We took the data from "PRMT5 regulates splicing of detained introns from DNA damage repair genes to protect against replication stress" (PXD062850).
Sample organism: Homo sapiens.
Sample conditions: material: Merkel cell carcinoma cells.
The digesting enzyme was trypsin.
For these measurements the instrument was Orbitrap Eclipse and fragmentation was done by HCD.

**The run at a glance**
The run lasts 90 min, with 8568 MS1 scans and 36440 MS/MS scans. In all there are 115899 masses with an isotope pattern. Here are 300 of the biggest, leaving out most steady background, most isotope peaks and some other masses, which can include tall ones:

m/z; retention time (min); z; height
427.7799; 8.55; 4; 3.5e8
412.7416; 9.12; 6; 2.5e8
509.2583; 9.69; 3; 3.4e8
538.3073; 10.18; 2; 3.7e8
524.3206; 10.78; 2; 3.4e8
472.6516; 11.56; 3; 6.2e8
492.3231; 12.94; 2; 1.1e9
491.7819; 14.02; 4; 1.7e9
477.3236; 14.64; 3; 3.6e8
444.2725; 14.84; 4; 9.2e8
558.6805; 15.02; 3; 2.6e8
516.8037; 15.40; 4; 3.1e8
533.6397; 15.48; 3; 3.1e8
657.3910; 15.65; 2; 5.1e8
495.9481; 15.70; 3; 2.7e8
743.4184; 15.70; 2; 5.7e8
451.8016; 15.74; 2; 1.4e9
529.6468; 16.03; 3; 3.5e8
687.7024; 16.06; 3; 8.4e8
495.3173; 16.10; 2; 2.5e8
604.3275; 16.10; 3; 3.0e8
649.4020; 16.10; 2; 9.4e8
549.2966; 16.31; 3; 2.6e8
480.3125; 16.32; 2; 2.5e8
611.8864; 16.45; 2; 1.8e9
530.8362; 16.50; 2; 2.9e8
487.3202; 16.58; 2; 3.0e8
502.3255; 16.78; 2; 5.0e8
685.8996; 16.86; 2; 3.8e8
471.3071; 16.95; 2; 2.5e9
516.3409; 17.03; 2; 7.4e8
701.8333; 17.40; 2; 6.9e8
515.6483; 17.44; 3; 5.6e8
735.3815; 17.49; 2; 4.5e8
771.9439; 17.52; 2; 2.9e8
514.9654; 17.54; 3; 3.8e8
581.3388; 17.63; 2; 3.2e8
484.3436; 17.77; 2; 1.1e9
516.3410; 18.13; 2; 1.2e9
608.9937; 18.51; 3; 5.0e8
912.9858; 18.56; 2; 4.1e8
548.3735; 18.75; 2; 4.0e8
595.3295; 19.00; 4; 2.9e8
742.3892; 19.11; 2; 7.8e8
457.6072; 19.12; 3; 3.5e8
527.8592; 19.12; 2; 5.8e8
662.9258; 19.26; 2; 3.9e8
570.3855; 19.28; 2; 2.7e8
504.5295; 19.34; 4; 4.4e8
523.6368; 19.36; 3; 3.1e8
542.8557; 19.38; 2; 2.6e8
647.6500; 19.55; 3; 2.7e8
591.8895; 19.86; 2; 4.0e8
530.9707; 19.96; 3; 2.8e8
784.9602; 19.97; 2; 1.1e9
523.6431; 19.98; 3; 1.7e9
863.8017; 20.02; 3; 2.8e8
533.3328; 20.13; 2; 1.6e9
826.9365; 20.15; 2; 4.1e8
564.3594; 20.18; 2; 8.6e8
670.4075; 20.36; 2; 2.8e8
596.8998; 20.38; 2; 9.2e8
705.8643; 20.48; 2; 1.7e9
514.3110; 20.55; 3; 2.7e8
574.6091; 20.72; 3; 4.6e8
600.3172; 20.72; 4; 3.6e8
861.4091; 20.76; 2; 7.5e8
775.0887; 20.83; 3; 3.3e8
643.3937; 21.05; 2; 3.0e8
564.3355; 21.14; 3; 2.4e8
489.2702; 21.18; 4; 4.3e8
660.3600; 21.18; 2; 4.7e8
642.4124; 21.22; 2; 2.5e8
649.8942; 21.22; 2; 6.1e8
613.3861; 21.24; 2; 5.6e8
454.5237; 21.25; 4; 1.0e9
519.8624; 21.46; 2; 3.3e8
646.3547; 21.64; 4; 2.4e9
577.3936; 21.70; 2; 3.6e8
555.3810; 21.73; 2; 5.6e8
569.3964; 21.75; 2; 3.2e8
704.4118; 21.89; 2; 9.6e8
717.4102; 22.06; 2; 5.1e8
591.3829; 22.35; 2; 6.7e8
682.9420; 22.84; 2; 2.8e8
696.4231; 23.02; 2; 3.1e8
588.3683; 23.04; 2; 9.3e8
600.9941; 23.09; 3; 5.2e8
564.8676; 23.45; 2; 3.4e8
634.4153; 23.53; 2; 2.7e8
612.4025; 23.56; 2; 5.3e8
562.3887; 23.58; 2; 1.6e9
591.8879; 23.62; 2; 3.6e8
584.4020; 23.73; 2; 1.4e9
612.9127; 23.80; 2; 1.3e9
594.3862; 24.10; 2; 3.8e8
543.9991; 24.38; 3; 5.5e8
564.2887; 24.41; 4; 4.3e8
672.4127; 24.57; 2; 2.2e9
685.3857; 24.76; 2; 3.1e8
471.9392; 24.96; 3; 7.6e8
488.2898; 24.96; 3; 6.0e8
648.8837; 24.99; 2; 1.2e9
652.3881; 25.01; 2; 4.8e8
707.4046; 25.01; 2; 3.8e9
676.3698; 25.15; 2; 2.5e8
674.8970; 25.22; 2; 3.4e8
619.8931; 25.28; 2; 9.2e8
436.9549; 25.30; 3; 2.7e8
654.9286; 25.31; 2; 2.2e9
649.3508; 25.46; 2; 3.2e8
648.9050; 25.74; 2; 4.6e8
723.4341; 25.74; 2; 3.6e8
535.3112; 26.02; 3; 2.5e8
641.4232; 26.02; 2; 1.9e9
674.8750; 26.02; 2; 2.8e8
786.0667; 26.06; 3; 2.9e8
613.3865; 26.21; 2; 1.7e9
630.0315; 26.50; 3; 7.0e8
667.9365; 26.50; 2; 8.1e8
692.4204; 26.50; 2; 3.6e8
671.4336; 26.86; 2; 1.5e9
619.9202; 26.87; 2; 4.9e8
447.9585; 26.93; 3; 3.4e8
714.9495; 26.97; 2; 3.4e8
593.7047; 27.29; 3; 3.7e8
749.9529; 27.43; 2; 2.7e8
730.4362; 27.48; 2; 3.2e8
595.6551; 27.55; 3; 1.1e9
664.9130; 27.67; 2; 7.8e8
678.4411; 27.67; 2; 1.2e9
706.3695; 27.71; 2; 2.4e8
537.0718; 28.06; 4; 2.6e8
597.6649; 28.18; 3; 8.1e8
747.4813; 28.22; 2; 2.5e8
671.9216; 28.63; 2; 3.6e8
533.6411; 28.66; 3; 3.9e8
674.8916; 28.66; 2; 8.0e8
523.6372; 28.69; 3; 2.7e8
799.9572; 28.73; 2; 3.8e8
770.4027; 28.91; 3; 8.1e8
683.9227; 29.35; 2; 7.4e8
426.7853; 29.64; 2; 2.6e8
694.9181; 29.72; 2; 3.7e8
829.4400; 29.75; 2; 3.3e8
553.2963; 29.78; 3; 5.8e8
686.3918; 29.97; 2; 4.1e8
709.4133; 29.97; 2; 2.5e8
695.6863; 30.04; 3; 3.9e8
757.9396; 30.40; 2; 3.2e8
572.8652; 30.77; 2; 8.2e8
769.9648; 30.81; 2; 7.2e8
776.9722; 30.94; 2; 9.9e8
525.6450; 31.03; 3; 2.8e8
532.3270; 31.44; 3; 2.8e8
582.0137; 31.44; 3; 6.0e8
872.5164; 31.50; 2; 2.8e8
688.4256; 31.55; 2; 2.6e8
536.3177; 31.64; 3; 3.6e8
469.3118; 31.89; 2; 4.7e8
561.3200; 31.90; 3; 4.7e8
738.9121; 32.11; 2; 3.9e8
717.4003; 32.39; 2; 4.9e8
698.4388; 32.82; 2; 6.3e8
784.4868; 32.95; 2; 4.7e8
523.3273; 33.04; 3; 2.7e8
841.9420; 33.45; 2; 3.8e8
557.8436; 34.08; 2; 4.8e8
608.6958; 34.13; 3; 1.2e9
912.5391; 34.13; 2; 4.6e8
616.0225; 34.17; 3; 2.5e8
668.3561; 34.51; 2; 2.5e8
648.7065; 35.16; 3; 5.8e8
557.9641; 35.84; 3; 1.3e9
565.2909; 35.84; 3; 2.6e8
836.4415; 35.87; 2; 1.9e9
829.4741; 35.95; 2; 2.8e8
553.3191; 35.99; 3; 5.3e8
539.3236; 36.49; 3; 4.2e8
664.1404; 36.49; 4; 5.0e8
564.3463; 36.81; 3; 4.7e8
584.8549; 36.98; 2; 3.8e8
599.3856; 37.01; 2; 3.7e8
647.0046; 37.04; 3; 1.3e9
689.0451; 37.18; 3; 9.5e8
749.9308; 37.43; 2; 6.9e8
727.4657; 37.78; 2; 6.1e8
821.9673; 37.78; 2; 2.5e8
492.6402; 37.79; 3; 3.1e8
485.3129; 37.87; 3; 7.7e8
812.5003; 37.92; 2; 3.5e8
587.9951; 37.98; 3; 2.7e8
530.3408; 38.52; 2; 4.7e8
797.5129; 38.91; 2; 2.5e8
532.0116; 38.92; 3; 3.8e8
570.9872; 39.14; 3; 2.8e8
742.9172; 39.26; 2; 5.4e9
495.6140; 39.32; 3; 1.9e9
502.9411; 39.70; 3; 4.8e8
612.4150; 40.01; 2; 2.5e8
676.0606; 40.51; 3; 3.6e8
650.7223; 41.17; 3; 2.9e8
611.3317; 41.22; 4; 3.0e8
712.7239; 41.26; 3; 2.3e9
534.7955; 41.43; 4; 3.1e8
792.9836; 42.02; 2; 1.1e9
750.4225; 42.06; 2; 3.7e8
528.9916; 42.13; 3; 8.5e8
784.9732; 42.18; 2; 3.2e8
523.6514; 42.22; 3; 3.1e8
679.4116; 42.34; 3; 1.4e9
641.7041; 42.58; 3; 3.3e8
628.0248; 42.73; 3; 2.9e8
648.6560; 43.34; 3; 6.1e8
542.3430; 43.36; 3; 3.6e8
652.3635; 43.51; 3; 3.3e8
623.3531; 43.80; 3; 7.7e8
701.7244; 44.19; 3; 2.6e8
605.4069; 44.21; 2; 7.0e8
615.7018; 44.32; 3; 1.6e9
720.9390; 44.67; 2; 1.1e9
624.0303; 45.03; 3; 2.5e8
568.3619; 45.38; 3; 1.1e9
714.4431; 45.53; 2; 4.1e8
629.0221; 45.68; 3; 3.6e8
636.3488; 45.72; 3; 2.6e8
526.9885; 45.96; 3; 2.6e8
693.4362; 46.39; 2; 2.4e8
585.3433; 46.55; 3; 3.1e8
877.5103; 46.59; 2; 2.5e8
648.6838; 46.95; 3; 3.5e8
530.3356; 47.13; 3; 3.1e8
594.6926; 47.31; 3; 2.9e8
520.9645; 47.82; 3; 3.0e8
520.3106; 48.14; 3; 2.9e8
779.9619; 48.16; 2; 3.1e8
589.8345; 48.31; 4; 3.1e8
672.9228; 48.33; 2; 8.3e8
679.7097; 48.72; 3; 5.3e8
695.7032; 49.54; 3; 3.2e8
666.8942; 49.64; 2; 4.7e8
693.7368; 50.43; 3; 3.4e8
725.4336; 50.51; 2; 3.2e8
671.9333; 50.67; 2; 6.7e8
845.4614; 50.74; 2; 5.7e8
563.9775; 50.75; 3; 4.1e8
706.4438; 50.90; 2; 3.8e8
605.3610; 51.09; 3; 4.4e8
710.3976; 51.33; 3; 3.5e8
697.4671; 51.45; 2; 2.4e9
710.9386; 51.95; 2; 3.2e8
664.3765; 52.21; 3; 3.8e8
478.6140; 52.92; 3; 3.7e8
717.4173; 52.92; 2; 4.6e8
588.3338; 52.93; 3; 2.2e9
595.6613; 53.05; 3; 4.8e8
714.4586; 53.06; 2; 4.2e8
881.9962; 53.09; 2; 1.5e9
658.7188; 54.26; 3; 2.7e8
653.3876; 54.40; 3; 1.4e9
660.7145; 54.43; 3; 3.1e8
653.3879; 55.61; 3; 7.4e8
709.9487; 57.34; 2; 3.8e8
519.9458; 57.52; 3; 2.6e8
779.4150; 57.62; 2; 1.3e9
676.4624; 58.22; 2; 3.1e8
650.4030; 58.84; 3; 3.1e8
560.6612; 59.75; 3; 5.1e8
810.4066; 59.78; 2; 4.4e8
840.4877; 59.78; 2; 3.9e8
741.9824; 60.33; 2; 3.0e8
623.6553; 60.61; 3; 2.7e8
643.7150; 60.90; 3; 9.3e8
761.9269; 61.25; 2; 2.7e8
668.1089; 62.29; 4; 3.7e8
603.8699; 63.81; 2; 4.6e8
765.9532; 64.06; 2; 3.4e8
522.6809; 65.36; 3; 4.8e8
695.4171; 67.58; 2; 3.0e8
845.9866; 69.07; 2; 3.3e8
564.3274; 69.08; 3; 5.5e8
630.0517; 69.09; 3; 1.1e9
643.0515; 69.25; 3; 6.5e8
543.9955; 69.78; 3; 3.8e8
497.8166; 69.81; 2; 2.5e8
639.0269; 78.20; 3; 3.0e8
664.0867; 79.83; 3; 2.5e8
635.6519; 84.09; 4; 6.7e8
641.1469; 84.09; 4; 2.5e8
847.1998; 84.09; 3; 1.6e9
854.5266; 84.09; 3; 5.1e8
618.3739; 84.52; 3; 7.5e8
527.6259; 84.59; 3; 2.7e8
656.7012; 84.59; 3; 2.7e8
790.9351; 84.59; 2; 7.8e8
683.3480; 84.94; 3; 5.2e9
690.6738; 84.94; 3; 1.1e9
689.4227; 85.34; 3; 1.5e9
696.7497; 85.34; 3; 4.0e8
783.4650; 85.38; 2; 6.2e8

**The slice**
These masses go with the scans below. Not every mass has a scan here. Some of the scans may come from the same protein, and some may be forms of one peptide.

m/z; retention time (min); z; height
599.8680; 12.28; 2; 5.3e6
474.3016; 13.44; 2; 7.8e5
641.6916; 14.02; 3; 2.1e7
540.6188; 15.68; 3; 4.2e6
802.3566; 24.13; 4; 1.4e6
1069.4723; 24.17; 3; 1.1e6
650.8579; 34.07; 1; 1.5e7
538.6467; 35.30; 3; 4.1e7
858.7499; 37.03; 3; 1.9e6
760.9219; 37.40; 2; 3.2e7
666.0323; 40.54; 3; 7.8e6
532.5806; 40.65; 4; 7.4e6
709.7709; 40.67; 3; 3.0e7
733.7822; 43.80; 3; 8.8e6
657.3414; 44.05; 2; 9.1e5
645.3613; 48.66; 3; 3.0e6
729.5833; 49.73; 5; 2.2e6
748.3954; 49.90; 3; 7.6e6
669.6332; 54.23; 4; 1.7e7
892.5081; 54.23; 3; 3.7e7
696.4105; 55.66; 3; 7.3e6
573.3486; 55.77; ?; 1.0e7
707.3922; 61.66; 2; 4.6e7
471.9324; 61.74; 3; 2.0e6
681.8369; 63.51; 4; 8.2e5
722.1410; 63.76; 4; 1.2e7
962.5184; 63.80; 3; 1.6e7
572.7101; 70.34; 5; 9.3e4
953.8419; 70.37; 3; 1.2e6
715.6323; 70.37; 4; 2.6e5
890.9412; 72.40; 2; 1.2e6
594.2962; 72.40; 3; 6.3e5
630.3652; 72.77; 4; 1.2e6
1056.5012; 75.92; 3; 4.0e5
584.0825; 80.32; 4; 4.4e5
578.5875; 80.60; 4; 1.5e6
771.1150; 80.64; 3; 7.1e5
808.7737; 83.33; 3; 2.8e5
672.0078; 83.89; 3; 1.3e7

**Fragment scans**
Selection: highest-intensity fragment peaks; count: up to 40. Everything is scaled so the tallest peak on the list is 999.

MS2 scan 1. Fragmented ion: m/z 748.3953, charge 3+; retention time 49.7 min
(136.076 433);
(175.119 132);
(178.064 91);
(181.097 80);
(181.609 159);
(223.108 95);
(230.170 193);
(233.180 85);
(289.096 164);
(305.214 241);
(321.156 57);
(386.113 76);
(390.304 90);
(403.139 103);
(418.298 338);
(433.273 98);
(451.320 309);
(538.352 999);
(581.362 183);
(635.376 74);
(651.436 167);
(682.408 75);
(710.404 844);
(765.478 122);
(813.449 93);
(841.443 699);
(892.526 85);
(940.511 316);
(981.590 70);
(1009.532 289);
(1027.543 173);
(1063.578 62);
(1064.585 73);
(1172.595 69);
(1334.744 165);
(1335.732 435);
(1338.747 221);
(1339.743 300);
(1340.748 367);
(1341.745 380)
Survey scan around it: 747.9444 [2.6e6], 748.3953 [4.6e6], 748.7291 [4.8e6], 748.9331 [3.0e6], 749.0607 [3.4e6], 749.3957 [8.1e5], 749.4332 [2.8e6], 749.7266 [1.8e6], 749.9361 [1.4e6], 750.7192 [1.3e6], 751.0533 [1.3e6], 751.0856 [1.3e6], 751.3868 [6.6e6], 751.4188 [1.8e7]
Ion assignments:
- 451.32: y1
- 538.35: y2
- 651.44: y3
- 765.48: y4
- 418.30: b1
- 581.36: b2
- 710.40: b3
- 841.44: b4
- 940.51: b5
- 1027.54: b6
- 1009.53: b6-H2O
- 1172.60: b7-H2O
- 390.30: a1
- 682.41: a3
- 813.45: a4
- 289.10: int(C[Carbamidomethyl]Q)
- 403.14: int(C[Carbamidomethyl]QN)
- 136.08: imm. Y
- 305.21: tag ion
Ranked matches:
  [TMTpro]-LYEMVSYC[Carbamidomethyl]QNISK[TMTpro] [confident, 99%]

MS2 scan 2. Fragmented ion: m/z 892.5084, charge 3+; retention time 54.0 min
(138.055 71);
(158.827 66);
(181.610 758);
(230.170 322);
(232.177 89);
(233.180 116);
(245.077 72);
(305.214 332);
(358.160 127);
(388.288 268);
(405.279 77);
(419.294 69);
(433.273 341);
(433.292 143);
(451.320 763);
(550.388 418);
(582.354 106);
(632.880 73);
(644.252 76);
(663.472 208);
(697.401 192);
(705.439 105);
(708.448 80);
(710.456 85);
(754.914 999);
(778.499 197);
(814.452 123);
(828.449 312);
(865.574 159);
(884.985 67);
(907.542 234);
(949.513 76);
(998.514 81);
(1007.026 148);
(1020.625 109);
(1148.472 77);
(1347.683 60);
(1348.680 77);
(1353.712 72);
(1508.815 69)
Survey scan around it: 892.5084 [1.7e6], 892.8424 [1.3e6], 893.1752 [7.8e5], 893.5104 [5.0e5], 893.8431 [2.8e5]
Ion assignments:
- 451.32: y1
- 550.39: y2
- 663.47: y3
- 778.50: y4
- 907.54: y5
- 1020.63: y6
- 433.27: b1
- 865.57: b2
- 433.29: b2(2+)
- 582.35: b5(2+)
- 632.88: b6(2+)
- 697.40: b7(2+)
- 1508.82: b8
- 754.91: b8(2+)
- 828.45: b9(2+)
- 884.99: b10(2+)
- 949.51: b11(2+)
- 1007.03: b12(2+)
- 998.51: b12-NH3(2+)
- 405.28: a1
- 245.08: int(ED)
- 358.16: int(IED)
- 644.25: int(PSNTED)
- 305.21: tag ion
Ranked matches:
  [TMTpro]-QK[TMTpro]PSNTEDFIEDIVK[TMTpro] [confident, 99%]

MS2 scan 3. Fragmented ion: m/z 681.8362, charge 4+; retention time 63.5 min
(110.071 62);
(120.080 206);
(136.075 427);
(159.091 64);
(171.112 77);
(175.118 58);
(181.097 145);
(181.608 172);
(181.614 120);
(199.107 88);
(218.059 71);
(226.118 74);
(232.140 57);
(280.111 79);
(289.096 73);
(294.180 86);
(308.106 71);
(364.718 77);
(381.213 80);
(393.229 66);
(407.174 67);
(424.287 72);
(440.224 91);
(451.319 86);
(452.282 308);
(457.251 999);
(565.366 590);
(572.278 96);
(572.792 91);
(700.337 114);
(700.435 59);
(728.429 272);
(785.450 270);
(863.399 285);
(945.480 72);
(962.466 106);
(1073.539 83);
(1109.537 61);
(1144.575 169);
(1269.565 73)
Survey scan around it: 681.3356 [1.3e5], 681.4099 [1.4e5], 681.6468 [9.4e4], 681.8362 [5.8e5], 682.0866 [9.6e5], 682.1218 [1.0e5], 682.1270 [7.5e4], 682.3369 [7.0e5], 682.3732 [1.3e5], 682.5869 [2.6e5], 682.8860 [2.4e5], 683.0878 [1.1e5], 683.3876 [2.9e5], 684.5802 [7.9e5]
Ion assignments:
- 175.12: y1
- 232.14: y2
- 457.25: y4
- 572.28: y5
- 700.34: y6
- 863.40: y7
- 962.47: y8
- 1109.54: y9
- 1269.57: y10
- 452.28: b1
- 565.37: b2
- 728.43: b3
- 785.45: b4
- 945.48: b5
- 1073.54: b6
- 1144.58: b7
- 440.22: y4-NH3
- 424.29: a1
- 700.44: a3
- 171.11: int(PT-CO)
- 181.10: int(PT-H2O)
- 199.11: int(PT)
- 218.06: int(GC[Carbamidomethyl])
- 226.12: int(PQ)
- 280.11: int(C[Carbamidomethyl]F-CO)
- 289.10: int(C[Carbamidomethyl]Q)
- 308.11: int(C[Carbamidomethyl]F)
- 407.17: int(C[Carbamidomethyl]FV)
- 120.08: imm. F
- 136.08: imm. Y
Ranked matches:
  [TMTpro]-FLYGC[Carbamidomethyl]QAPTIC[Carbamidomethyl]FVYQDPQGR [confident, 99%]

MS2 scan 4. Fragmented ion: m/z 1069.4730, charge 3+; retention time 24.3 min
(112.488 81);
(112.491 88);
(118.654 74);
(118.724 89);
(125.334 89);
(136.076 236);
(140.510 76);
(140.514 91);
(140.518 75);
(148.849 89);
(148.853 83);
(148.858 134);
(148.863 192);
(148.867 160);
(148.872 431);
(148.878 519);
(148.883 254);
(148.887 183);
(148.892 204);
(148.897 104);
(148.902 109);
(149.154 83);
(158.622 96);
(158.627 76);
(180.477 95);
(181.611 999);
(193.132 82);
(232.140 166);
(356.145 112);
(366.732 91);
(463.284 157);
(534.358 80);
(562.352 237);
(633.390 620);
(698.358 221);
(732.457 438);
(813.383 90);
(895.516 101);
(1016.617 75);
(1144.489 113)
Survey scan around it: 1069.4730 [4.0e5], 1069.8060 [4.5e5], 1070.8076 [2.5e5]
Ion assignments:
- 232.14: y2
- 698.36: y6
- 813.38: y7
- 1144.49: y10
- 463.28: b2
- 562.35: b3
- 633.39: b4
- 732.46: b5
- 895.52: b6
- 534.36: a3
- 356.15: int(PEE)
- 136.08: imm. Y
Ranked matches:
  [TMTpro]-SAVAVYSYSC[Carbamidomethyl]EGPEEESEDDSHLEGR [probable, 90%]

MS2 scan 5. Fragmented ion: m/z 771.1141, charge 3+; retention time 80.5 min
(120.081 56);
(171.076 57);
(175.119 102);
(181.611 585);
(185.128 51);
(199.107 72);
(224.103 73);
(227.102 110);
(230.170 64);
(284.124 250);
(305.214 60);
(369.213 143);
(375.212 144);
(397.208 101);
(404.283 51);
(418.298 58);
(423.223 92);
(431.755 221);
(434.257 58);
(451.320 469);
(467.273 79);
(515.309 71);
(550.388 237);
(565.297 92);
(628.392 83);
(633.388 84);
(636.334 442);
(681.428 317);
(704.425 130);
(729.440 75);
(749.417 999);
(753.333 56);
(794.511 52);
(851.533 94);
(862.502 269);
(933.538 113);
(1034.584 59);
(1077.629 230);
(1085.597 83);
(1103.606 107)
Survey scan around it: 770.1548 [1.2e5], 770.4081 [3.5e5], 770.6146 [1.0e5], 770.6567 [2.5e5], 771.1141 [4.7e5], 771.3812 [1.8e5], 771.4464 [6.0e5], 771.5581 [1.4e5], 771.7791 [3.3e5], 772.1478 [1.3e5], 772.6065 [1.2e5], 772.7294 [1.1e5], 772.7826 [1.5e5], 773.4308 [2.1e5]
Ion assignments:
- 451.32: y1
- 550.39: y2
- 681.43: y3
- 794.51: y4
- 851.53: y5
- 1077.63: y7
- 434.26: b1
- 565.30: b2
- 636.33: b3
- 749.42: b4
- 862.50: b5
- 933.54: b6
- 1034.58: b7
- 1103.61: b8-H2O
- 185.13: int(AL)
- 199.11: int(PE-CO)
- 227.10: int(PE)
- 284.12: int(PEG)
- 397.21: int(LPEG)
- 305.21: tag ion
Ranked matches:
  [TMTpro]-EMALLATSLPEGIMVK[TMTpro] [confident, 99%]

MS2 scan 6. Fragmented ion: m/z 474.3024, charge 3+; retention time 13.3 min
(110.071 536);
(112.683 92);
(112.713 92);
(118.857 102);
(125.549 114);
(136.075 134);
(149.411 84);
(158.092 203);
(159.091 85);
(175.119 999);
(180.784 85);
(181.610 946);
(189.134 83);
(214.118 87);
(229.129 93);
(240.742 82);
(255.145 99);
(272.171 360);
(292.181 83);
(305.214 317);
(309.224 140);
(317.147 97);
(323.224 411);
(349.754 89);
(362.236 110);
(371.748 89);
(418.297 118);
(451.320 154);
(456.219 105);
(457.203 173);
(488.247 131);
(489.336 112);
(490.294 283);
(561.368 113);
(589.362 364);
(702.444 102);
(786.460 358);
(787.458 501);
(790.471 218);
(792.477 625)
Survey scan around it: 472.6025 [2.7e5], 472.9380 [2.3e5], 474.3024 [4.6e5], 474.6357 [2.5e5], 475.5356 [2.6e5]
Ion assignments: no assignments
Ranked matches: unknown

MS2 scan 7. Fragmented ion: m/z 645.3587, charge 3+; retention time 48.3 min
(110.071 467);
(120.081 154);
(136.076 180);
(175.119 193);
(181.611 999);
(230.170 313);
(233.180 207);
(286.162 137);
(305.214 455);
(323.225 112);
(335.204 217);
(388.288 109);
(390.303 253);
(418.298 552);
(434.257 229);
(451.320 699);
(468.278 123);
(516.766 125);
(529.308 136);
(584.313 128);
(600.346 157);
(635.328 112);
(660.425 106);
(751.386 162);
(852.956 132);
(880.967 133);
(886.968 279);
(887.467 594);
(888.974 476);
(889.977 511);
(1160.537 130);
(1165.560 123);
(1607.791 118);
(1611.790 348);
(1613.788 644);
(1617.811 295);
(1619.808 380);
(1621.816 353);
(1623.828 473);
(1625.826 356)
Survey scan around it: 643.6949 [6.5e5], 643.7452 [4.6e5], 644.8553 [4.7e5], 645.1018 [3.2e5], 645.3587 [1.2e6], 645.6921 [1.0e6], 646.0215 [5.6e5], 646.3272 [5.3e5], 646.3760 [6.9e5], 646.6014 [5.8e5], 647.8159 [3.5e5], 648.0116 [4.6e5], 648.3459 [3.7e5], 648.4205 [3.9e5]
Ion assignments: no assignments
Ranked matches: unassigned

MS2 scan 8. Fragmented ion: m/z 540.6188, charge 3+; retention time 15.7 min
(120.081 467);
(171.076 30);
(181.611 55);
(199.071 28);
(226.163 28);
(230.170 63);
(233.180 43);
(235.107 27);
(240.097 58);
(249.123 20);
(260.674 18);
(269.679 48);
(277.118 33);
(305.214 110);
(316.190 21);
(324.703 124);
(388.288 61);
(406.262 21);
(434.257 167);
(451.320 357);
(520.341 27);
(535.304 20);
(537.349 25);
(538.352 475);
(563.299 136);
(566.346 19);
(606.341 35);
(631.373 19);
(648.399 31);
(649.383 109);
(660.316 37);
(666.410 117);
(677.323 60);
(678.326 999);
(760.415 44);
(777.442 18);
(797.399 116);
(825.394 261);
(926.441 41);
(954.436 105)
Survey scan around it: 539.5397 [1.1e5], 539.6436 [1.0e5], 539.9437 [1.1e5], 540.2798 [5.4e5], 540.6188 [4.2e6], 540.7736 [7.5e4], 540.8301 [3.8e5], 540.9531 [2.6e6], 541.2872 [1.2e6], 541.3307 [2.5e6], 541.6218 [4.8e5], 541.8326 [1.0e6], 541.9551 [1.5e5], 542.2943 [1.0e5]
Ion assignments:
- 451.32: y1
- 226.16: y1(2+)
- 538.35: y2
- 269.68: y2(2+)
- 666.41: y3
- 434.26: b1
- 563.30: b2
- 678.33: b3
- 825.39: b4
- 954.44: b5
- 520.34: y2-H2O
- 260.67: y2-H2O(2+)
- 648.40: y3-H2O
- 649.38: y3-NH3
- 324.70: y3-H2O(2+)
- 777.44: y4-H2O
- 660.32: b3-H2O
- 406.26: a1
- 535.30: a2
- 797.40: a4
- 926.44: a5
- 249.12: int(FE-CO)
- 277.12: int(FE)
- 120.08: imm. F
- 305.21: tag ion
Ranked matches:
  [TMTpro]-EEDFEQSK[TMTpro] [confident, 99%]

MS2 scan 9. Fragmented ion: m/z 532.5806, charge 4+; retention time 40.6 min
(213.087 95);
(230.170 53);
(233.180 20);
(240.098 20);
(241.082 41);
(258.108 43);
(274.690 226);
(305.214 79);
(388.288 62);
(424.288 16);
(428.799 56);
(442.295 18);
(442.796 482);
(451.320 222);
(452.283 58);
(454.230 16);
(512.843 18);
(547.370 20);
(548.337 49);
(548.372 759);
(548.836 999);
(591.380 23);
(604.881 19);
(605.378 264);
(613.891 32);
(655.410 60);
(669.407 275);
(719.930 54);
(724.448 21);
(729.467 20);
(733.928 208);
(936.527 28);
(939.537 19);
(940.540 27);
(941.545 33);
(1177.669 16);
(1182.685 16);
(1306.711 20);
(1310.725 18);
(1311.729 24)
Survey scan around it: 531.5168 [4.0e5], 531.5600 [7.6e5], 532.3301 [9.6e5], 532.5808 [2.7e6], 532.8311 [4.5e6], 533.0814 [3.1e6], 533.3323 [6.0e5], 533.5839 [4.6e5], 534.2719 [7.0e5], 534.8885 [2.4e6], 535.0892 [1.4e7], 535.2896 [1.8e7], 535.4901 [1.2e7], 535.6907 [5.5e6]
Ion assignments:
- 451.32: y1
- 548.37: y2
- 274.69: y2(2+)
- 452.28: b1
- 442.80: b2(2+)
- 548.84: b4(2+)
- 605.38: b5(2+)
- 669.41: b6(2+)
- 733.93: b7(2+)
- 424.29: a1
- 213.09: int(PD)
- 240.10: int(QE-H2O)
- 258.11: int(QE)
- 454.23: int(PDIQ)
- 305.21: tag ion
Ranked matches:
  [TMTpro]-FK[TMTpro]PDIQEIPK[TMTpro] [confident, 99%]

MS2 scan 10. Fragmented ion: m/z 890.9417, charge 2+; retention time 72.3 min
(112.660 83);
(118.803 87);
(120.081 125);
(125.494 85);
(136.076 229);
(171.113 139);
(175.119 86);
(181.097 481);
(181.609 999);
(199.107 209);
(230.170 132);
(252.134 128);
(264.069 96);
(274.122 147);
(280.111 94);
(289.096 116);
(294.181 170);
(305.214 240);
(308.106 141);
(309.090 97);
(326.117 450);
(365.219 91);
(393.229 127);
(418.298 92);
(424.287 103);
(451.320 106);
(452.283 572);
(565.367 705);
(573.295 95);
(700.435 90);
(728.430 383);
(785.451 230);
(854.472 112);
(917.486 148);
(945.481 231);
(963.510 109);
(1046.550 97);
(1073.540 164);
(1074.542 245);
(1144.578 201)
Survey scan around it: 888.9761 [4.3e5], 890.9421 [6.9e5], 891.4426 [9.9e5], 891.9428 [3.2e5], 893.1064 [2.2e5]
Relative to scan 3, the neutral mass is about 943.45 Da lighter. The peaks in common include that scan's b1, b2, b3, b4, b5, b6 and b7. Moved by the same mass: scan 3's y10 to 326.12 (y2 here).
Ion assignments:
- 326.12: y2
- 452.28: b1
- 565.37: b2
- 728.43: b3
- 785.45: b4
- 945.48: b5
- 1073.54: b6
- 1144.58: b7
- 308.11: y2-H2O
- 424.29: a1
- 700.44: a3
- 917.49: a5
- 171.11: int(PT-CO)
- 181.10: int(PT-H2O)
- 199.11: int(PT)
- 274.12: int(IC[Carbamidomethyl])
- 289.10: int(C[Carbamidomethyl]Q)
- 120.08: imm. F
- 136.08: imm. Y
- 305.21: tag ion
Ranked matches:
  [TMTpro]-FLYGC[Carbamidomethyl]QAPTIC[Carbamidomethyl]F [confident, 99%]

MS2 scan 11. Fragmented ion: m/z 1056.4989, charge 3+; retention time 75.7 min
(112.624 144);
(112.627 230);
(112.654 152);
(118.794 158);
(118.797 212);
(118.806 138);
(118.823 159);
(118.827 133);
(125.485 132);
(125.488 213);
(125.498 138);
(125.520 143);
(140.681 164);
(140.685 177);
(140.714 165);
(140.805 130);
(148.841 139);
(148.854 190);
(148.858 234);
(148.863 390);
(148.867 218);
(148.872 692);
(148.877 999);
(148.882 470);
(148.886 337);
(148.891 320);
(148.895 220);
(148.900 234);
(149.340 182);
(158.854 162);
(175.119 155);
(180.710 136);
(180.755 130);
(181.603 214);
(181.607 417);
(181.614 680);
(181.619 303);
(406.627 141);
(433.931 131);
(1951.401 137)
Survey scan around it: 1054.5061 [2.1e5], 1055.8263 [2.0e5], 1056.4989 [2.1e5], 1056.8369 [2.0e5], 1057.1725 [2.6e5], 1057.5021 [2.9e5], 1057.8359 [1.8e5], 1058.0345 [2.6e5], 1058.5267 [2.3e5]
Ion assignments: no assignments
Ranked matches: no reliable match

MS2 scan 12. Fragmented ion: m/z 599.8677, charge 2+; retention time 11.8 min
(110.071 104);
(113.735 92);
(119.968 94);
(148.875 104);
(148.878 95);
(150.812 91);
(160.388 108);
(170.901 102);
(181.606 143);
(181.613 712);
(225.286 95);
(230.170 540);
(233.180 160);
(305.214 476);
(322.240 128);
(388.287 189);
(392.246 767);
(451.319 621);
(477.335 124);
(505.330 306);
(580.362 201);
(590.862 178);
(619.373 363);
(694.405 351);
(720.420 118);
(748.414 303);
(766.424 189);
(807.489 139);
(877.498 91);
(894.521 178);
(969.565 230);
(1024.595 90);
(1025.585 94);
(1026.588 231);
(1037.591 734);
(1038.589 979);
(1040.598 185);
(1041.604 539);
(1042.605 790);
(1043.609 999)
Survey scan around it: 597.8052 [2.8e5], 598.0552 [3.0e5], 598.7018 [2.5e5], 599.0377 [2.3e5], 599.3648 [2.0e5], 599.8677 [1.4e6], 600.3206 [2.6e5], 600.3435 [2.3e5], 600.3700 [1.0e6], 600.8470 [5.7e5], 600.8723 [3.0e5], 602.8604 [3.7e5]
Ion assignments: no assignments
Ranked matches: no reliable match

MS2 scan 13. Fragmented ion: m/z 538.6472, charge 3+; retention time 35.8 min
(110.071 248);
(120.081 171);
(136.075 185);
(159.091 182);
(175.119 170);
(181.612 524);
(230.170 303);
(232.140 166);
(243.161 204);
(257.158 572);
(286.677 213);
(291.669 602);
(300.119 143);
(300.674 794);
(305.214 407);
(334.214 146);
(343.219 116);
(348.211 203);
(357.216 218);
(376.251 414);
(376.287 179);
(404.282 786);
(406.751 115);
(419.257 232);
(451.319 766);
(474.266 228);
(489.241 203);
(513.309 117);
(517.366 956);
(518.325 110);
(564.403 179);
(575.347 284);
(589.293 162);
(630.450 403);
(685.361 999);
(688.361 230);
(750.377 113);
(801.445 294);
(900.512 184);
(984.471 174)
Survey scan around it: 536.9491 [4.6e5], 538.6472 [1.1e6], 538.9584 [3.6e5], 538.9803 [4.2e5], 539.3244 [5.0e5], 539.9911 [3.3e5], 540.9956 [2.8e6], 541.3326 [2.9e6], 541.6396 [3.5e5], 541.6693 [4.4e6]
Ion assignments:
- 175.12: y1
- 232.14: y2
- 489.24: y4
- 685.36: y6
- 984.47: y9
- 404.28: b1
- 517.37: b2
- 630.45: b3
- 376.29: a1
- 300.12: int(PSD)
- 305.21: tag ion
Ranked matches:
  [TMTpro]-VLLPSDPVQEGR [confident, 99%]

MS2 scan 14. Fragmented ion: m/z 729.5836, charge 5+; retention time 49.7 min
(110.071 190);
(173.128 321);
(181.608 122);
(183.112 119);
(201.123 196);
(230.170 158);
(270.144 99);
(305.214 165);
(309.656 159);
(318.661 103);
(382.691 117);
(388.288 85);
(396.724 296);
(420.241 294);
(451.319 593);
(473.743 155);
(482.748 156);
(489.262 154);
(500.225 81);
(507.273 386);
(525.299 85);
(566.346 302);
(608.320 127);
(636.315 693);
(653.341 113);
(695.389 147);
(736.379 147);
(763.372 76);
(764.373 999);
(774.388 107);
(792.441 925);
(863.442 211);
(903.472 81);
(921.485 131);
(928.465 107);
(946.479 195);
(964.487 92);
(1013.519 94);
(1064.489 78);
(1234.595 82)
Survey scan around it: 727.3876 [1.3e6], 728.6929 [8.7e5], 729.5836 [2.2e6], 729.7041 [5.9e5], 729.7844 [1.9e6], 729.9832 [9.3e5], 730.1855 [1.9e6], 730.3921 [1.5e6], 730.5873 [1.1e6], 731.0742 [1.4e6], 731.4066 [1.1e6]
Ion assignments:
- 451.32: y1
- 566.35: y2
- 695.39: y3
- 792.44: y4
- 396.72: y4(2+)
- 921.49: y5
- 928.47: y14(2+)
- 1013.52: y16(2+)
- 420.24: b1
- 507.27: b2
- 636.32: b3
- 764.37: b4
- 863.44: b5
- 964.49: b6
- 903.47: y5-H2O
- 489.26: b2-H2O
- 946.48: b6-H2O
- 608.32: a3
- 736.38: a4
- 173.13: int(VT-CO)
- 183.11: int(VT-H2O)
- 201.12: int(VT)
- 110.07: imm. H
- 305.21: tag ion
Ranked matches:
  [TMTpro]-DSEQVTVSLQNLGIHAGAYHANLEPEDK[TMTpro] [probable, 90%]

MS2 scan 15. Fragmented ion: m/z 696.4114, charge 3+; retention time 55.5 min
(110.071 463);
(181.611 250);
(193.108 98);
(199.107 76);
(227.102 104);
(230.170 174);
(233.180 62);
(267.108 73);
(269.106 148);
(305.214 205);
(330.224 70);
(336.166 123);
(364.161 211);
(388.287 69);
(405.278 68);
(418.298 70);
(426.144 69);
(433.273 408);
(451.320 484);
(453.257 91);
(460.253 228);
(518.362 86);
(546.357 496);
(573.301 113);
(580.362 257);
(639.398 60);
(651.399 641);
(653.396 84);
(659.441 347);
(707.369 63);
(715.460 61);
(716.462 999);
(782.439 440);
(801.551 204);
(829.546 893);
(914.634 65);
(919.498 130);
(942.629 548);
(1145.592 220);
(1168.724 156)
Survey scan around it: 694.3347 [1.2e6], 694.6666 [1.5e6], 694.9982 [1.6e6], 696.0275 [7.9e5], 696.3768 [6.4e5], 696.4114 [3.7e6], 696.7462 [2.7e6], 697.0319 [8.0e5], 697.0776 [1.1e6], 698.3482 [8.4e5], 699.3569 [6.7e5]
Ion assignments:
- 451.32: y1
- 580.36: y2
- 651.40: y3
- 782.44: y4
- 919.50: y5
- 460.25: y5(2+)
- 1145.59: y7
- 573.30: y7(2+)
- 433.27: b1
- 546.36: b2
- 659.44: b3
- 716.46: b4
- 829.55: b5
- 942.63: b6
- 1168.72: b8
- 653.40: b9(2+)
- 405.28: a1
- 518.36: a2
- 801.55: a5
- 914.63: a6
- 199.11: int(PE-CO)
- 227.10: int(PE)
- 267.11: int(EH)
- 269.11: int(HM)
- 364.16: int(PEH)
- 110.07: imm. H
- 305.21: tag ion
Ranked matches:
  [TMTpro]-QLLGLLPEHMAEK[TMTpro] [confident, 99%]

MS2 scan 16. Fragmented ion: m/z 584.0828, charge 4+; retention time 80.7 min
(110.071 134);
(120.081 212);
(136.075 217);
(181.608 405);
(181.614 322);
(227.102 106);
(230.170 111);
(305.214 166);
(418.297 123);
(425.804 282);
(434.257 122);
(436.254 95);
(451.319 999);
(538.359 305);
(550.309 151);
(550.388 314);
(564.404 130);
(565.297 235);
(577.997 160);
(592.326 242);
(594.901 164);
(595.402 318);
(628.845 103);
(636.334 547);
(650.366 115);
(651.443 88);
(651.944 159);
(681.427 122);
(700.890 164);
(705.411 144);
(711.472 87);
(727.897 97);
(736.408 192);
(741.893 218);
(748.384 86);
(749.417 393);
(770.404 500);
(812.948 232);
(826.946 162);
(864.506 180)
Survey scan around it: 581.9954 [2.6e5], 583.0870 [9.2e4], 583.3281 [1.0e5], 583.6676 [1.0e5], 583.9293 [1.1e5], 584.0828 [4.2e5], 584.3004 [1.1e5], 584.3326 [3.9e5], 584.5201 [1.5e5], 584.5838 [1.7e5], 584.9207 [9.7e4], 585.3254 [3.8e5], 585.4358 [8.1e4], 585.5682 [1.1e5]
Against scan 5, this peptide measures about 21.98 Da heavier. Shared peaks include scan 5's b1, b2, b3, b4, y1, y2 and y3.
Ion assignments:
- 451.32: y1
- 550.39: y2
- 681.43: y3
- 550.31: y7(2+)
- 650.37: y9(2+)
- 700.89: y10(2+)
- 736.41: y11(2+)
- 434.26: b1
- 565.30: b2
- 636.33: b3
- 749.42: b4
- 727.90: y11-NH3(2+)
- 305.21: tag ion
Ranked matches:
  [TMTpro]-EMALLATSLPEGIMVK[TMTpro] + a sodium ion in place of a proton (+21.982 Da) (site open) [probable, 90%]

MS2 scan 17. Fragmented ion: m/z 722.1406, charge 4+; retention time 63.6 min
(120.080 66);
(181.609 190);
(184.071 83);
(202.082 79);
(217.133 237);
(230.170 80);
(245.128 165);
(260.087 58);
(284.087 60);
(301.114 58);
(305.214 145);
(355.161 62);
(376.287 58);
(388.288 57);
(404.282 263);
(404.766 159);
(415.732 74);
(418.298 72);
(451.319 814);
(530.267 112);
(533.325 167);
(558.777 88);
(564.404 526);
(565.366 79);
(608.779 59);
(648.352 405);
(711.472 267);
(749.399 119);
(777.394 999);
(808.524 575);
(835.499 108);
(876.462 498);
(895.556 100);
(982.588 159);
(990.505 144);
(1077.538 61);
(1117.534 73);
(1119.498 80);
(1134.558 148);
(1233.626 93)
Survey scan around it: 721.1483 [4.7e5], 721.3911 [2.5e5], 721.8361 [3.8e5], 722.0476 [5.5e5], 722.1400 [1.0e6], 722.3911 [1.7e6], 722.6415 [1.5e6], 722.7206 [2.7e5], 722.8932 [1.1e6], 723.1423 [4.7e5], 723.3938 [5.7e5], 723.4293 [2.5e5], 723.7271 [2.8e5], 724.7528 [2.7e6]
Ion assignments:
- 451.32: y1
- 564.40: y2
- 711.47: y3
- 808.52: y4
- 404.77: y4(2+)
- 895.56: y5
- 982.59: y6
- 404.28: b1
- 533.33: b2
- 648.35: b3
- 777.39: b4
- 876.46: b5
- 990.51: b6
- 1077.54: b7
- 1134.56: b8
- 1233.63: b9
- 1117.53: b8-NH3
- 376.29: a1
- 749.40: a4
- 184.07: int(NS-H2O)
- 202.08: int(NS)
- 217.13: int(PF-CO)
- 245.13: int(PF)
- 260.09: int(DGS)
- 301.11: int(GQD)
- 120.08: imm. F
- 305.21: tag ion
Ranked matches:
  [TMTpro]-VEDEVNSGVGQDGSLLSSPFLK[TMTpro] [confident, 99%]

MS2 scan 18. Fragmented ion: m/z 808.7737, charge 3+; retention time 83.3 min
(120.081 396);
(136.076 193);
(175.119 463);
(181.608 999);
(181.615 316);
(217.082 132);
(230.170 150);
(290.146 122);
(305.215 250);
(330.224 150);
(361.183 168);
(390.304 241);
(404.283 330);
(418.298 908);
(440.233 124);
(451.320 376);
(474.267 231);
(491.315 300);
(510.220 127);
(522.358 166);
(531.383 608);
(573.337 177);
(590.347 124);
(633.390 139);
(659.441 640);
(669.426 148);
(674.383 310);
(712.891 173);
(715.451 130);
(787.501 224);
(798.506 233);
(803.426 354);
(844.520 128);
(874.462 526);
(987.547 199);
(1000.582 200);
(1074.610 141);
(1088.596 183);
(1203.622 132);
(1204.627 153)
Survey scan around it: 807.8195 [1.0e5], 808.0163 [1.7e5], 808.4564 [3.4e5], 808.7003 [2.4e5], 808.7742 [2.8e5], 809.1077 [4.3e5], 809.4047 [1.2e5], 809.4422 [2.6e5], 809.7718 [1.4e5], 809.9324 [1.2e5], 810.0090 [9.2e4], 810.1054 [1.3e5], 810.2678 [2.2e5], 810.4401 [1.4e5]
Ion assignments:
- 175.12: y1
- 290.15: y2
- 361.18: y3
- 474.27: y4
- 573.34: y5
- 674.38: y6
- 803.43: y7
- 874.46: y8
- 987.55: y9
- 1088.60: y10
- 1203.62: y11
- 418.30: b1
- 531.38: b2
- 659.44: b3
- 787.50: b4
- 844.52: b5
- 1074.61: b7
- 390.30: a1
- 217.08: int(DT)
- 120.08: imm. F
- 305.22: tag ion
- 1204.63: y11 isotope
Ranked matches:
  [TMTpro]-ILQQGTEFDTLAETVLADR [confident, 99%]

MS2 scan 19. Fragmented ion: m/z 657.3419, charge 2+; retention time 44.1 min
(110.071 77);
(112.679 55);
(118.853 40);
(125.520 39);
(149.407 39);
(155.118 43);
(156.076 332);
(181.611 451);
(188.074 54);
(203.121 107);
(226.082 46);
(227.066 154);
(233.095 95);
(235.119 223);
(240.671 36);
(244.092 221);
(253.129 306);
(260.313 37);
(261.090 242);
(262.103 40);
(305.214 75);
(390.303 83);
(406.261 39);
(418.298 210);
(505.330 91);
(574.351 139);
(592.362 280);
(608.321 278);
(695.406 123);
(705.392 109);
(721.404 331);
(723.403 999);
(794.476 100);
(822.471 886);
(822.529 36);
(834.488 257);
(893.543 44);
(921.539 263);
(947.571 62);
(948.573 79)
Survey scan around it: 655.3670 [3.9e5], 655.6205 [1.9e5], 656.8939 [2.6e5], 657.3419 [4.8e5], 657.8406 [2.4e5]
Ion assignments:
- 262.10: y2
- 418.30: b1
- 505.33: b2
- 592.36: b3
- 723.40: b4
- 822.47: b5
- 921.54: b6
- 244.09: y2-H2O
- 574.35: b3-H2O
- 705.39: b4-H2O
- 390.30: a1
- 695.41: a4
- 794.48: a5
- 893.54: a6
- 233.10: int(ME-CO)
- 261.09: int(ME)
- 305.21: tag ion
Ranked matches:
  [TMTpro]-ISSMVVMEN [confident, 99%]

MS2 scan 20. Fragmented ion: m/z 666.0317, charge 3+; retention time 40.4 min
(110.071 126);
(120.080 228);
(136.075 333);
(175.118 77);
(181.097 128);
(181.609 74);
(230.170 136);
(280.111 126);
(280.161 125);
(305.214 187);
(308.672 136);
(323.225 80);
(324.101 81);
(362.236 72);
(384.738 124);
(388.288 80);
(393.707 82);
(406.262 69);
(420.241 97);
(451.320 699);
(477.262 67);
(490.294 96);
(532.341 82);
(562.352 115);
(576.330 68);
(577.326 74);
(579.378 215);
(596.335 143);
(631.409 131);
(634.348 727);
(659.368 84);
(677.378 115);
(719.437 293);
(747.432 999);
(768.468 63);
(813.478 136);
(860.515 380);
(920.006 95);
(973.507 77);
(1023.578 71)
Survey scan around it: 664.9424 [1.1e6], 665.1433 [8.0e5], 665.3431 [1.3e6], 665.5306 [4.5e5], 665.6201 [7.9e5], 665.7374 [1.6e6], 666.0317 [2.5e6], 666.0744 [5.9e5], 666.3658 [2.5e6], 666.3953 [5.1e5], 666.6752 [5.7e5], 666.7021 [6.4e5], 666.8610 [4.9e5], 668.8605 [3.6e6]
Ion assignments:
- 451.32: y1
- 579.38: y2
- 813.48: y4
- 973.51: y5
- 362.24: b1
- 490.29: b2
- 577.33: b3
- 634.35: b4
- 747.43: b5
- 860.52: b6
- 1023.58: b7
- 562.35: y2-NH3
- 719.44: a5
- 324.10: int(YC[Carbamidomethyl])
- 120.08: imm. F
- 136.08: imm. Y
- 305.21: tag ion
Ranked matches:
  [TMTpro]-GQSGIIYC[Carbamidomethyl]FSQK[TMTpro] [confident, 99%]

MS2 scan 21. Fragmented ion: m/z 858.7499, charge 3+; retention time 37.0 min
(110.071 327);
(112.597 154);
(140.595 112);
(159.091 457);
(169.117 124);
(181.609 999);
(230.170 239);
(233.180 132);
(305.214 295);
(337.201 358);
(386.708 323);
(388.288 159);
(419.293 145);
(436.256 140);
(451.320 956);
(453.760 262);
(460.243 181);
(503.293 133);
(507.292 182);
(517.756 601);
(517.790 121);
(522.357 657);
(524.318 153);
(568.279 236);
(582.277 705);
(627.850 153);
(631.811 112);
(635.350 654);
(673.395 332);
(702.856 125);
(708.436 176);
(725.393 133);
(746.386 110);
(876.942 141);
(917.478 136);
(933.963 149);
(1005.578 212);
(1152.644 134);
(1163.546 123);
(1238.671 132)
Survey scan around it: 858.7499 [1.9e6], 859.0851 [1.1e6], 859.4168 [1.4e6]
Ion assignments:
- 451.32: y1
- 725.39: y3
- 436.26: b1
- 507.29: b2
- 635.35: b3
- 386.71: b4(2+)
- 460.24: b5(2+)
- 517.76: b6(2+)
- 1163.55: b7
- 582.28: b7(2+)
- 631.81: b8(2+)
- 110.07: imm. H
- 159.09: imm. W
- 305.21: tag ion
Ranked matches:
  [TMTpro]-MAQHFDEVWNSEAC[Carbamidomethyl]NK[TMTpro] [confident, 99%]

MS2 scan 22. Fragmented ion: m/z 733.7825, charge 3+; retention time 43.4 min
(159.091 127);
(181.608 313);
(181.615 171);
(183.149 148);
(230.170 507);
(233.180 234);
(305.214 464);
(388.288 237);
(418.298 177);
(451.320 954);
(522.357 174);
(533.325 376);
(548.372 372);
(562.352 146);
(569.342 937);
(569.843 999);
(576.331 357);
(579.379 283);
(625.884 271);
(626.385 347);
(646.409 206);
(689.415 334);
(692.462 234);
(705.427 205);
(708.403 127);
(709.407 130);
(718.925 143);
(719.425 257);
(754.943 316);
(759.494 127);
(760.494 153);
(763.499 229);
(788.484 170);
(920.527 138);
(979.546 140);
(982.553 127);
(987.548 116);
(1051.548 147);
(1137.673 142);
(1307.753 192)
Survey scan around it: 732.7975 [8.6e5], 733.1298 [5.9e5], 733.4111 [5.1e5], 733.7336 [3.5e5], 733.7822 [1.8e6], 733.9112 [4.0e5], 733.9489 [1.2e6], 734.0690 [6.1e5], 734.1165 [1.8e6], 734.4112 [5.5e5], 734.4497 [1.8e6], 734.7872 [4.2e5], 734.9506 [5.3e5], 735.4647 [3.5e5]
Ion assignments:
- 451.32: y1
- 579.38: y2
- 692.46: y3
- 763.50: y4
- 1137.67: b5
- 569.34: b5(2+)
- 625.88: b6(2+)
- 718.93: b7(2+)
- 562.35: y2-NH3
- 159.09: imm. W
- 305.21: tag ion
- 569.84: b5(2+) isotope
- 626.39: b6(2+) isotope
Ranked matches:
  [TMTpro]-K[TMTpro]VEGDIWALQK[TMTpro] [confident, 99%]

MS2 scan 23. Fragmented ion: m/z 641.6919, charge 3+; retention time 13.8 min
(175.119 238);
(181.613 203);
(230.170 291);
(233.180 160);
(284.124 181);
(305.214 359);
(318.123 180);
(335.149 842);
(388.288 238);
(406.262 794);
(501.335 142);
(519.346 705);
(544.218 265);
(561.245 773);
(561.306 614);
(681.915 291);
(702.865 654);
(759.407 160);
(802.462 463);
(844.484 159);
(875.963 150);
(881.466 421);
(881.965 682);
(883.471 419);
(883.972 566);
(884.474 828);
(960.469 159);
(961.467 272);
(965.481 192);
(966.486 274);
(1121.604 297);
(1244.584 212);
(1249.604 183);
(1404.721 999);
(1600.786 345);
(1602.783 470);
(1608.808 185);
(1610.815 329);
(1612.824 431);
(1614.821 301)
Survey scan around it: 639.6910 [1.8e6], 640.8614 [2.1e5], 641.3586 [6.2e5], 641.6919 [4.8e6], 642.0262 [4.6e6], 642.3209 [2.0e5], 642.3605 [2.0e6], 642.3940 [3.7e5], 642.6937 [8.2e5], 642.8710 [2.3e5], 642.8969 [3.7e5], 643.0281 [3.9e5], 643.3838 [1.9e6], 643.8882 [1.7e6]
Ion assignments:
- 175.12: y1
- 335.15: y2
- 561.25: y4
- 1121.60: y6
- 561.31: y6(2+)
- 1404.72: y9
- 702.87: y9(2+)
- 759.41: y10(2+)
- 406.26: b1
- 519.35: b2
- 802.46: b5
- 681.92: b7(2+)
- 318.12: y2-NH3
- 544.22: y4-NH3
- 501.34: b2-H2O
- 284.12: int(PAD)
- 844.48: int(PADQK[TMTpro])
- 305.21: tag ion
Ranked matches:
  [TMTpro]-TLPADQK[TMTpro]PEC[Carbamidomethyl]R [confident, 99%]

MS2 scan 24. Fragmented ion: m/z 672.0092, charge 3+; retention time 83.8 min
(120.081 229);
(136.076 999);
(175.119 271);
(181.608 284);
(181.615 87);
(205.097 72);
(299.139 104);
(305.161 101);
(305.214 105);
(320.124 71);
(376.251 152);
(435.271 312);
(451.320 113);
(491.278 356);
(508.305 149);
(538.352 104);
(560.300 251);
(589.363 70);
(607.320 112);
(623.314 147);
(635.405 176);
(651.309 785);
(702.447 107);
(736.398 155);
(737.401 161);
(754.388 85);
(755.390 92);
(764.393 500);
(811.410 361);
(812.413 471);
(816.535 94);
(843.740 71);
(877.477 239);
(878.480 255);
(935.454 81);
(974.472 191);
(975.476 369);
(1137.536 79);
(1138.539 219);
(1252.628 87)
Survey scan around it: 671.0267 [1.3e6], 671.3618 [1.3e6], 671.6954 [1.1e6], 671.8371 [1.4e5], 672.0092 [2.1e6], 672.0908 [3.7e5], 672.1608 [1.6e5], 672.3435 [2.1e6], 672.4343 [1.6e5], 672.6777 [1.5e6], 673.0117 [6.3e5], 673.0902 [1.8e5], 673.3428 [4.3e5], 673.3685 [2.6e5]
Ion assignments:
- 175.12: y1
- 435.27: y3
- 607.32: y5
- 754.39: y6
- 811.41: y7
- 974.47: y8
- 1137.54: y9
- 376.25: b1
- 491.28: b2
- 651.31: b3
- 764.39: b4
- 877.48: b5
- 305.16: y2-NH3
- 623.31: a3
- 736.40: a4
- 205.10: int(GF)
- 320.12: int(FGD)
- 120.08: imm. F
- 136.08: imm. Y
- 305.21: tag ion
- 878.48: b5 isotope
Ranked matches:
  [TMTpro]-ADC[Carbamidomethyl]ILYYGFGDIFR [confident, 99%]

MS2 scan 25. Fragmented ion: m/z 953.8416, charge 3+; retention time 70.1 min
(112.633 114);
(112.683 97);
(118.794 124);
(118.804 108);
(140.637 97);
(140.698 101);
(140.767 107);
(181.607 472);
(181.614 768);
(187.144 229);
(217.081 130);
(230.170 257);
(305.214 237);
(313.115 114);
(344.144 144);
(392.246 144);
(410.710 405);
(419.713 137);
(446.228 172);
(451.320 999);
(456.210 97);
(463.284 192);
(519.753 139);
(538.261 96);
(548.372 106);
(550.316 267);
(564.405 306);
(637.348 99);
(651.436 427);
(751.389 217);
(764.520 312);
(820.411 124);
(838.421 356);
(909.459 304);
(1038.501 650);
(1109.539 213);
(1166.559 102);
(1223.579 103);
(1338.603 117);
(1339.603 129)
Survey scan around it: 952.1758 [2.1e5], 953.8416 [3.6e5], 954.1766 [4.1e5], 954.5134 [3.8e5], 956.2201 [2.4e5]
Ion assignments:
- 451.32: y1
- 564.41: y2
- 651.44: y3
- 764.52: y4
- 392.25: b1
- 463.28: b2
- 550.32: b3
- 637.35: b4
- 751.39: b5
- 838.42: b6
- 909.46: b7
- 1038.50: b8
- 1109.54: b9
- 1166.56: b10
- 1223.58: b11
- 1338.60: b12
- 820.41: b6-H2O
- 217.08: int(DT)
- 344.14: int(LDD)
- 305.21: tag ion
- 1339.60: b12 isotope
Ranked matches:
  [TMTpro]-SASSNSAEAGGDTVTLDDILSLK[TMTpro] [confident, 99%]

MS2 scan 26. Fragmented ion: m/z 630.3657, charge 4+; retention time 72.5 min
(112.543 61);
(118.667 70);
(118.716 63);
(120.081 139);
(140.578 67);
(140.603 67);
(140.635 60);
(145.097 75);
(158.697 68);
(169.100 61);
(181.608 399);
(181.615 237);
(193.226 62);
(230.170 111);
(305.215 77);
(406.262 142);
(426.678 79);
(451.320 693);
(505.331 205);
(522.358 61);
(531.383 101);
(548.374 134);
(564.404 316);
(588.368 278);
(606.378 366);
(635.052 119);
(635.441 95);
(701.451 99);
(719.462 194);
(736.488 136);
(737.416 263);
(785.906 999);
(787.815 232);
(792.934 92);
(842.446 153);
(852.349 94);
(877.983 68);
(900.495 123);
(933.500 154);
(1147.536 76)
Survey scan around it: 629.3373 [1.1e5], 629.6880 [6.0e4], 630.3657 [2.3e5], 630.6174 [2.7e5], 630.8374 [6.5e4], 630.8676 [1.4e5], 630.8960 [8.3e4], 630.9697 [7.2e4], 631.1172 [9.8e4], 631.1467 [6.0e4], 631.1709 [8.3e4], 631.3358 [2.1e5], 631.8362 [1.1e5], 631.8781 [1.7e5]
Ion assignments:
- 451.32: y1
- 564.40: y2
- 635.44: y3
- 736.49: y4
- 737.42: y10(2+)
- 900.50: y13(2+)
- 406.26: b1
- 505.33: b2
- 606.38: b3
- 719.46: b4
- 792.93: y11-NH3(2+)
- 588.37: b3-H2O
- 701.45: b4-H2O
- 305.22: tag ion
Ranked matches:
  [TMTpro]-TVTIPTQPYQDIVTALK[TMTpro], carrying a sodium ion in place of a proton (+21.982 Da) at an undetermined site [probable, 90%]

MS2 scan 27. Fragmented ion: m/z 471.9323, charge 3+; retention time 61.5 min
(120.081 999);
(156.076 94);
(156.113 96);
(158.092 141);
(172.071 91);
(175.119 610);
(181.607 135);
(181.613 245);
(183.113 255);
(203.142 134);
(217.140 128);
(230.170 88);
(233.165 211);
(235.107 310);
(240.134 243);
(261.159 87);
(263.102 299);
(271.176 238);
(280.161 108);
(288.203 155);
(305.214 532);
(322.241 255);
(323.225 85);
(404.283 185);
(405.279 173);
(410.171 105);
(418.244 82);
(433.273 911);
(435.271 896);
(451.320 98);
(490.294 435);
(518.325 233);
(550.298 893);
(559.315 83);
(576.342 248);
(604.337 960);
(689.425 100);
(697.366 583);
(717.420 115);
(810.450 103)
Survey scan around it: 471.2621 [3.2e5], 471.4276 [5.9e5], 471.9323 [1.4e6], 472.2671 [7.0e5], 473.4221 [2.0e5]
Ion assignments:
- 175.12: y1
- 288.20: y2
- 435.27: y3
- 550.30: y4
- 697.37: y5
- 810.45: y6
- 433.27: b1
- 490.29: b2
- 604.34: b3
- 717.42: b4
- 158.09: y1-NH3
- 271.18: y2-NH3
- 418.24: y3-NH3
- 405.28: a1
- 576.34: a3
- 689.43: a4
- 172.07: int(GN)
- 233.17: int(LF-CO)
- 235.11: int(FD-CO)
- 261.16: int(LF)
- 263.10: int(FD)
- 410.17: int(FDF)
- 120.08: imm. F
- 305.21: tag ion
Ranked matches:
  [TMTpro]-QGNLFDFLR [confident, 99%]

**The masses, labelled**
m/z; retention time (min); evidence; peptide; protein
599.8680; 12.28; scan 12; unassigned; -
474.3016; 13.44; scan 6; unassigned; -
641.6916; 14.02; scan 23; [TMTpro]-TLPADQK[TMTpro]PEC[Carbamidomethyl]R; FTO
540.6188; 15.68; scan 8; [TMTpro]-EEDFEQSK[TMTpro]; TCF20
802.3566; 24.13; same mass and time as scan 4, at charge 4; [TMTpro]-SAVAVYSYSC[Carbamidomethyl]EGPEEESEDDSHLEGR; FTO
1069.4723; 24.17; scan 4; [TMTpro]-SAVAVYSYSC[Carbamidomethyl]EGPEEESEDDSHLEGR; FTO
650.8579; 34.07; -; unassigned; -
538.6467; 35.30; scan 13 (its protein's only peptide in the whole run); [TMTpro]-VLLPSDPVQEGR; NSD1 (rests on one peptide)
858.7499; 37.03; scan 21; [TMTpro]-MAQHFDEVWNSEAC[Carbamidomethyl]NK[TMTpro]; RECQL
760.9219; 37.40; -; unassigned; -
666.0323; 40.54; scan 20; [TMTpro]-GQSGIIYC[Carbamidomethyl]FSQK[TMTpro]; RECQL
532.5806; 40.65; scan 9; [TMTpro]-FK[TMTpro]PDIQEIPK[TMTpro]; WAPL
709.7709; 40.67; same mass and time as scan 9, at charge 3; [TMTpro]-FK[TMTpro]PDIQEIPK[TMTpro]; WAPL
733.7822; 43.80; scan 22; [TMTpro]-K[TMTpro]VEGDIWALQK[TMTpro]; MRPL49
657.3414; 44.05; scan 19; [TMTpro]-ISSMVVMEN; RECQL
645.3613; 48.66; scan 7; unassigned; -
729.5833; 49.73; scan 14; [TMTpro]-DSEQVTVSLQNLGIHAGAYHANLEPEDK[TMTpro]; RECQL
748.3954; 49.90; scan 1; [TMTpro]-LYEMVSYC[Carbamidomethyl]QNISK[TMTpro]; RECQL
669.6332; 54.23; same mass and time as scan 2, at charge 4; [TMTpro]-QK[TMTpro]PSNTEDFIEDIVK[TMTpro]; RECQL
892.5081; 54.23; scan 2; [TMTpro]-QK[TMTpro]PSNTEDFIEDIVK[TMTpro]; RECQL
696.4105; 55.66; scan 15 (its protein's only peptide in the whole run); [TMTpro]-QLLGLLPEHMAEK[TMTpro]; TMEM201 (rests on one peptide)
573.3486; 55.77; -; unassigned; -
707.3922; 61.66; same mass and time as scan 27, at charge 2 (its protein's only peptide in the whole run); [TMTpro]-QGNLFDFLR; NT5DC2 (rests on one peptide)
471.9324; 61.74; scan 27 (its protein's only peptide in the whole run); [TMTpro]-QGNLFDFLR; NT5DC2 (rests on one peptide)
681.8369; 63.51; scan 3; [TMTpro]-FLYGC[Carbamidomethyl]QAPTIC[Carbamidomethyl]FVYQDPQGR; DDB1
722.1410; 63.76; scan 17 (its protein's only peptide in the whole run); [TMTpro]-VEDEVNSGVGQDGSLLSSPFLK[TMTpro]; SLC35A4 (rests on one peptide)
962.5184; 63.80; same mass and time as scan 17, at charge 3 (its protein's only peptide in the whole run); [TMTpro]-VEDEVNSGVGQDGSLLSSPFLK[TMTpro]; SLC35A4 (rests on one peptide)
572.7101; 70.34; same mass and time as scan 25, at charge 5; [TMTpro]-SASSNSAEAGGDTVTLDDILSLK[TMTpro]; TCF20
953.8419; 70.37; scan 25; [TMTpro]-SASSNSAEAGGDTVTLDDILSLK[TMTpro]; TCF20
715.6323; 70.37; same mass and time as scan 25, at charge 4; [TMTpro]-SASSNSAEAGGDTVTLDDILSLK[TMTpro]; TCF20
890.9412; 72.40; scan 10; [TMTpro]-FLYGC[Carbamidomethyl]QAPTIC[Carbamidomethyl]F; DDB1
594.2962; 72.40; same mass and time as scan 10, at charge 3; [TMTpro]-FLYGC[Carbamidomethyl]QAPTIC[Carbamidomethyl]F; DDB1
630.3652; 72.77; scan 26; [TMTpro]-TVTIPTQPYQDIVTALK[TMTpro] plus a sodium ion in place of a proton (+21.982 Da), site not determined; WAPL
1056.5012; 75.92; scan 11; unassigned; -
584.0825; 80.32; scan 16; [TMTpro]-EMALLATSLPEGIMVK[TMTpro] plus a sodium ion in place of a proton (+21.982 Da), site not determined; UBE2O
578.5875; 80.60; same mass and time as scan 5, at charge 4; [TMTpro]-EMALLATSLPEGIMVK[TMTpro]; UBE2O
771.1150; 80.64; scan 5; [TMTpro]-EMALLATSLPEGIMVK[TMTpro]; UBE2O
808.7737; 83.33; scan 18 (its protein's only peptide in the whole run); [TMTpro]-ILQQGTEFDTLAETVLADR; NF1 (rests on one peptide)
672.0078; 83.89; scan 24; [TMTpro]-ADC[Carbamidomethyl]ILYYGFGDIFR; RECQL

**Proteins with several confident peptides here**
- Scans 1, 2, 14, 19, 20, 21 and 24: 7 peptides of ATP-dependent DNA helicase Q1 (RECQL, P46063). These scans cover residues 292-306, 314-353, 412-434, 440-452 and 458-473 of its 649 residues.
- Scans 3 and 10: 2 peptides of DNA damage-binding protein 1 (DDB1, Q16531). These scans cover residues 169-188 of its 1140 residues.
- Scans 4 and 23: 2 peptides of Alpha-ketoglutarate-dependent dioxygenase FTO (FTO, Q9C0B1). These scans cover residues 240-265 and 463-473 of its 505 residues.
- Scans 8 and 25: 2 peptides of Transcription factor 20 (TCF20, Q9UGU0). These scans cover residues 930-937 and 1367-1389 of its 1960 residues.
- Scans 9 and 26: 2 peptides of Wings apart-like protein homolog (WAPL, Q7Z5K2). These scans cover residues 51-60 and 608-624 of its 1190 residues.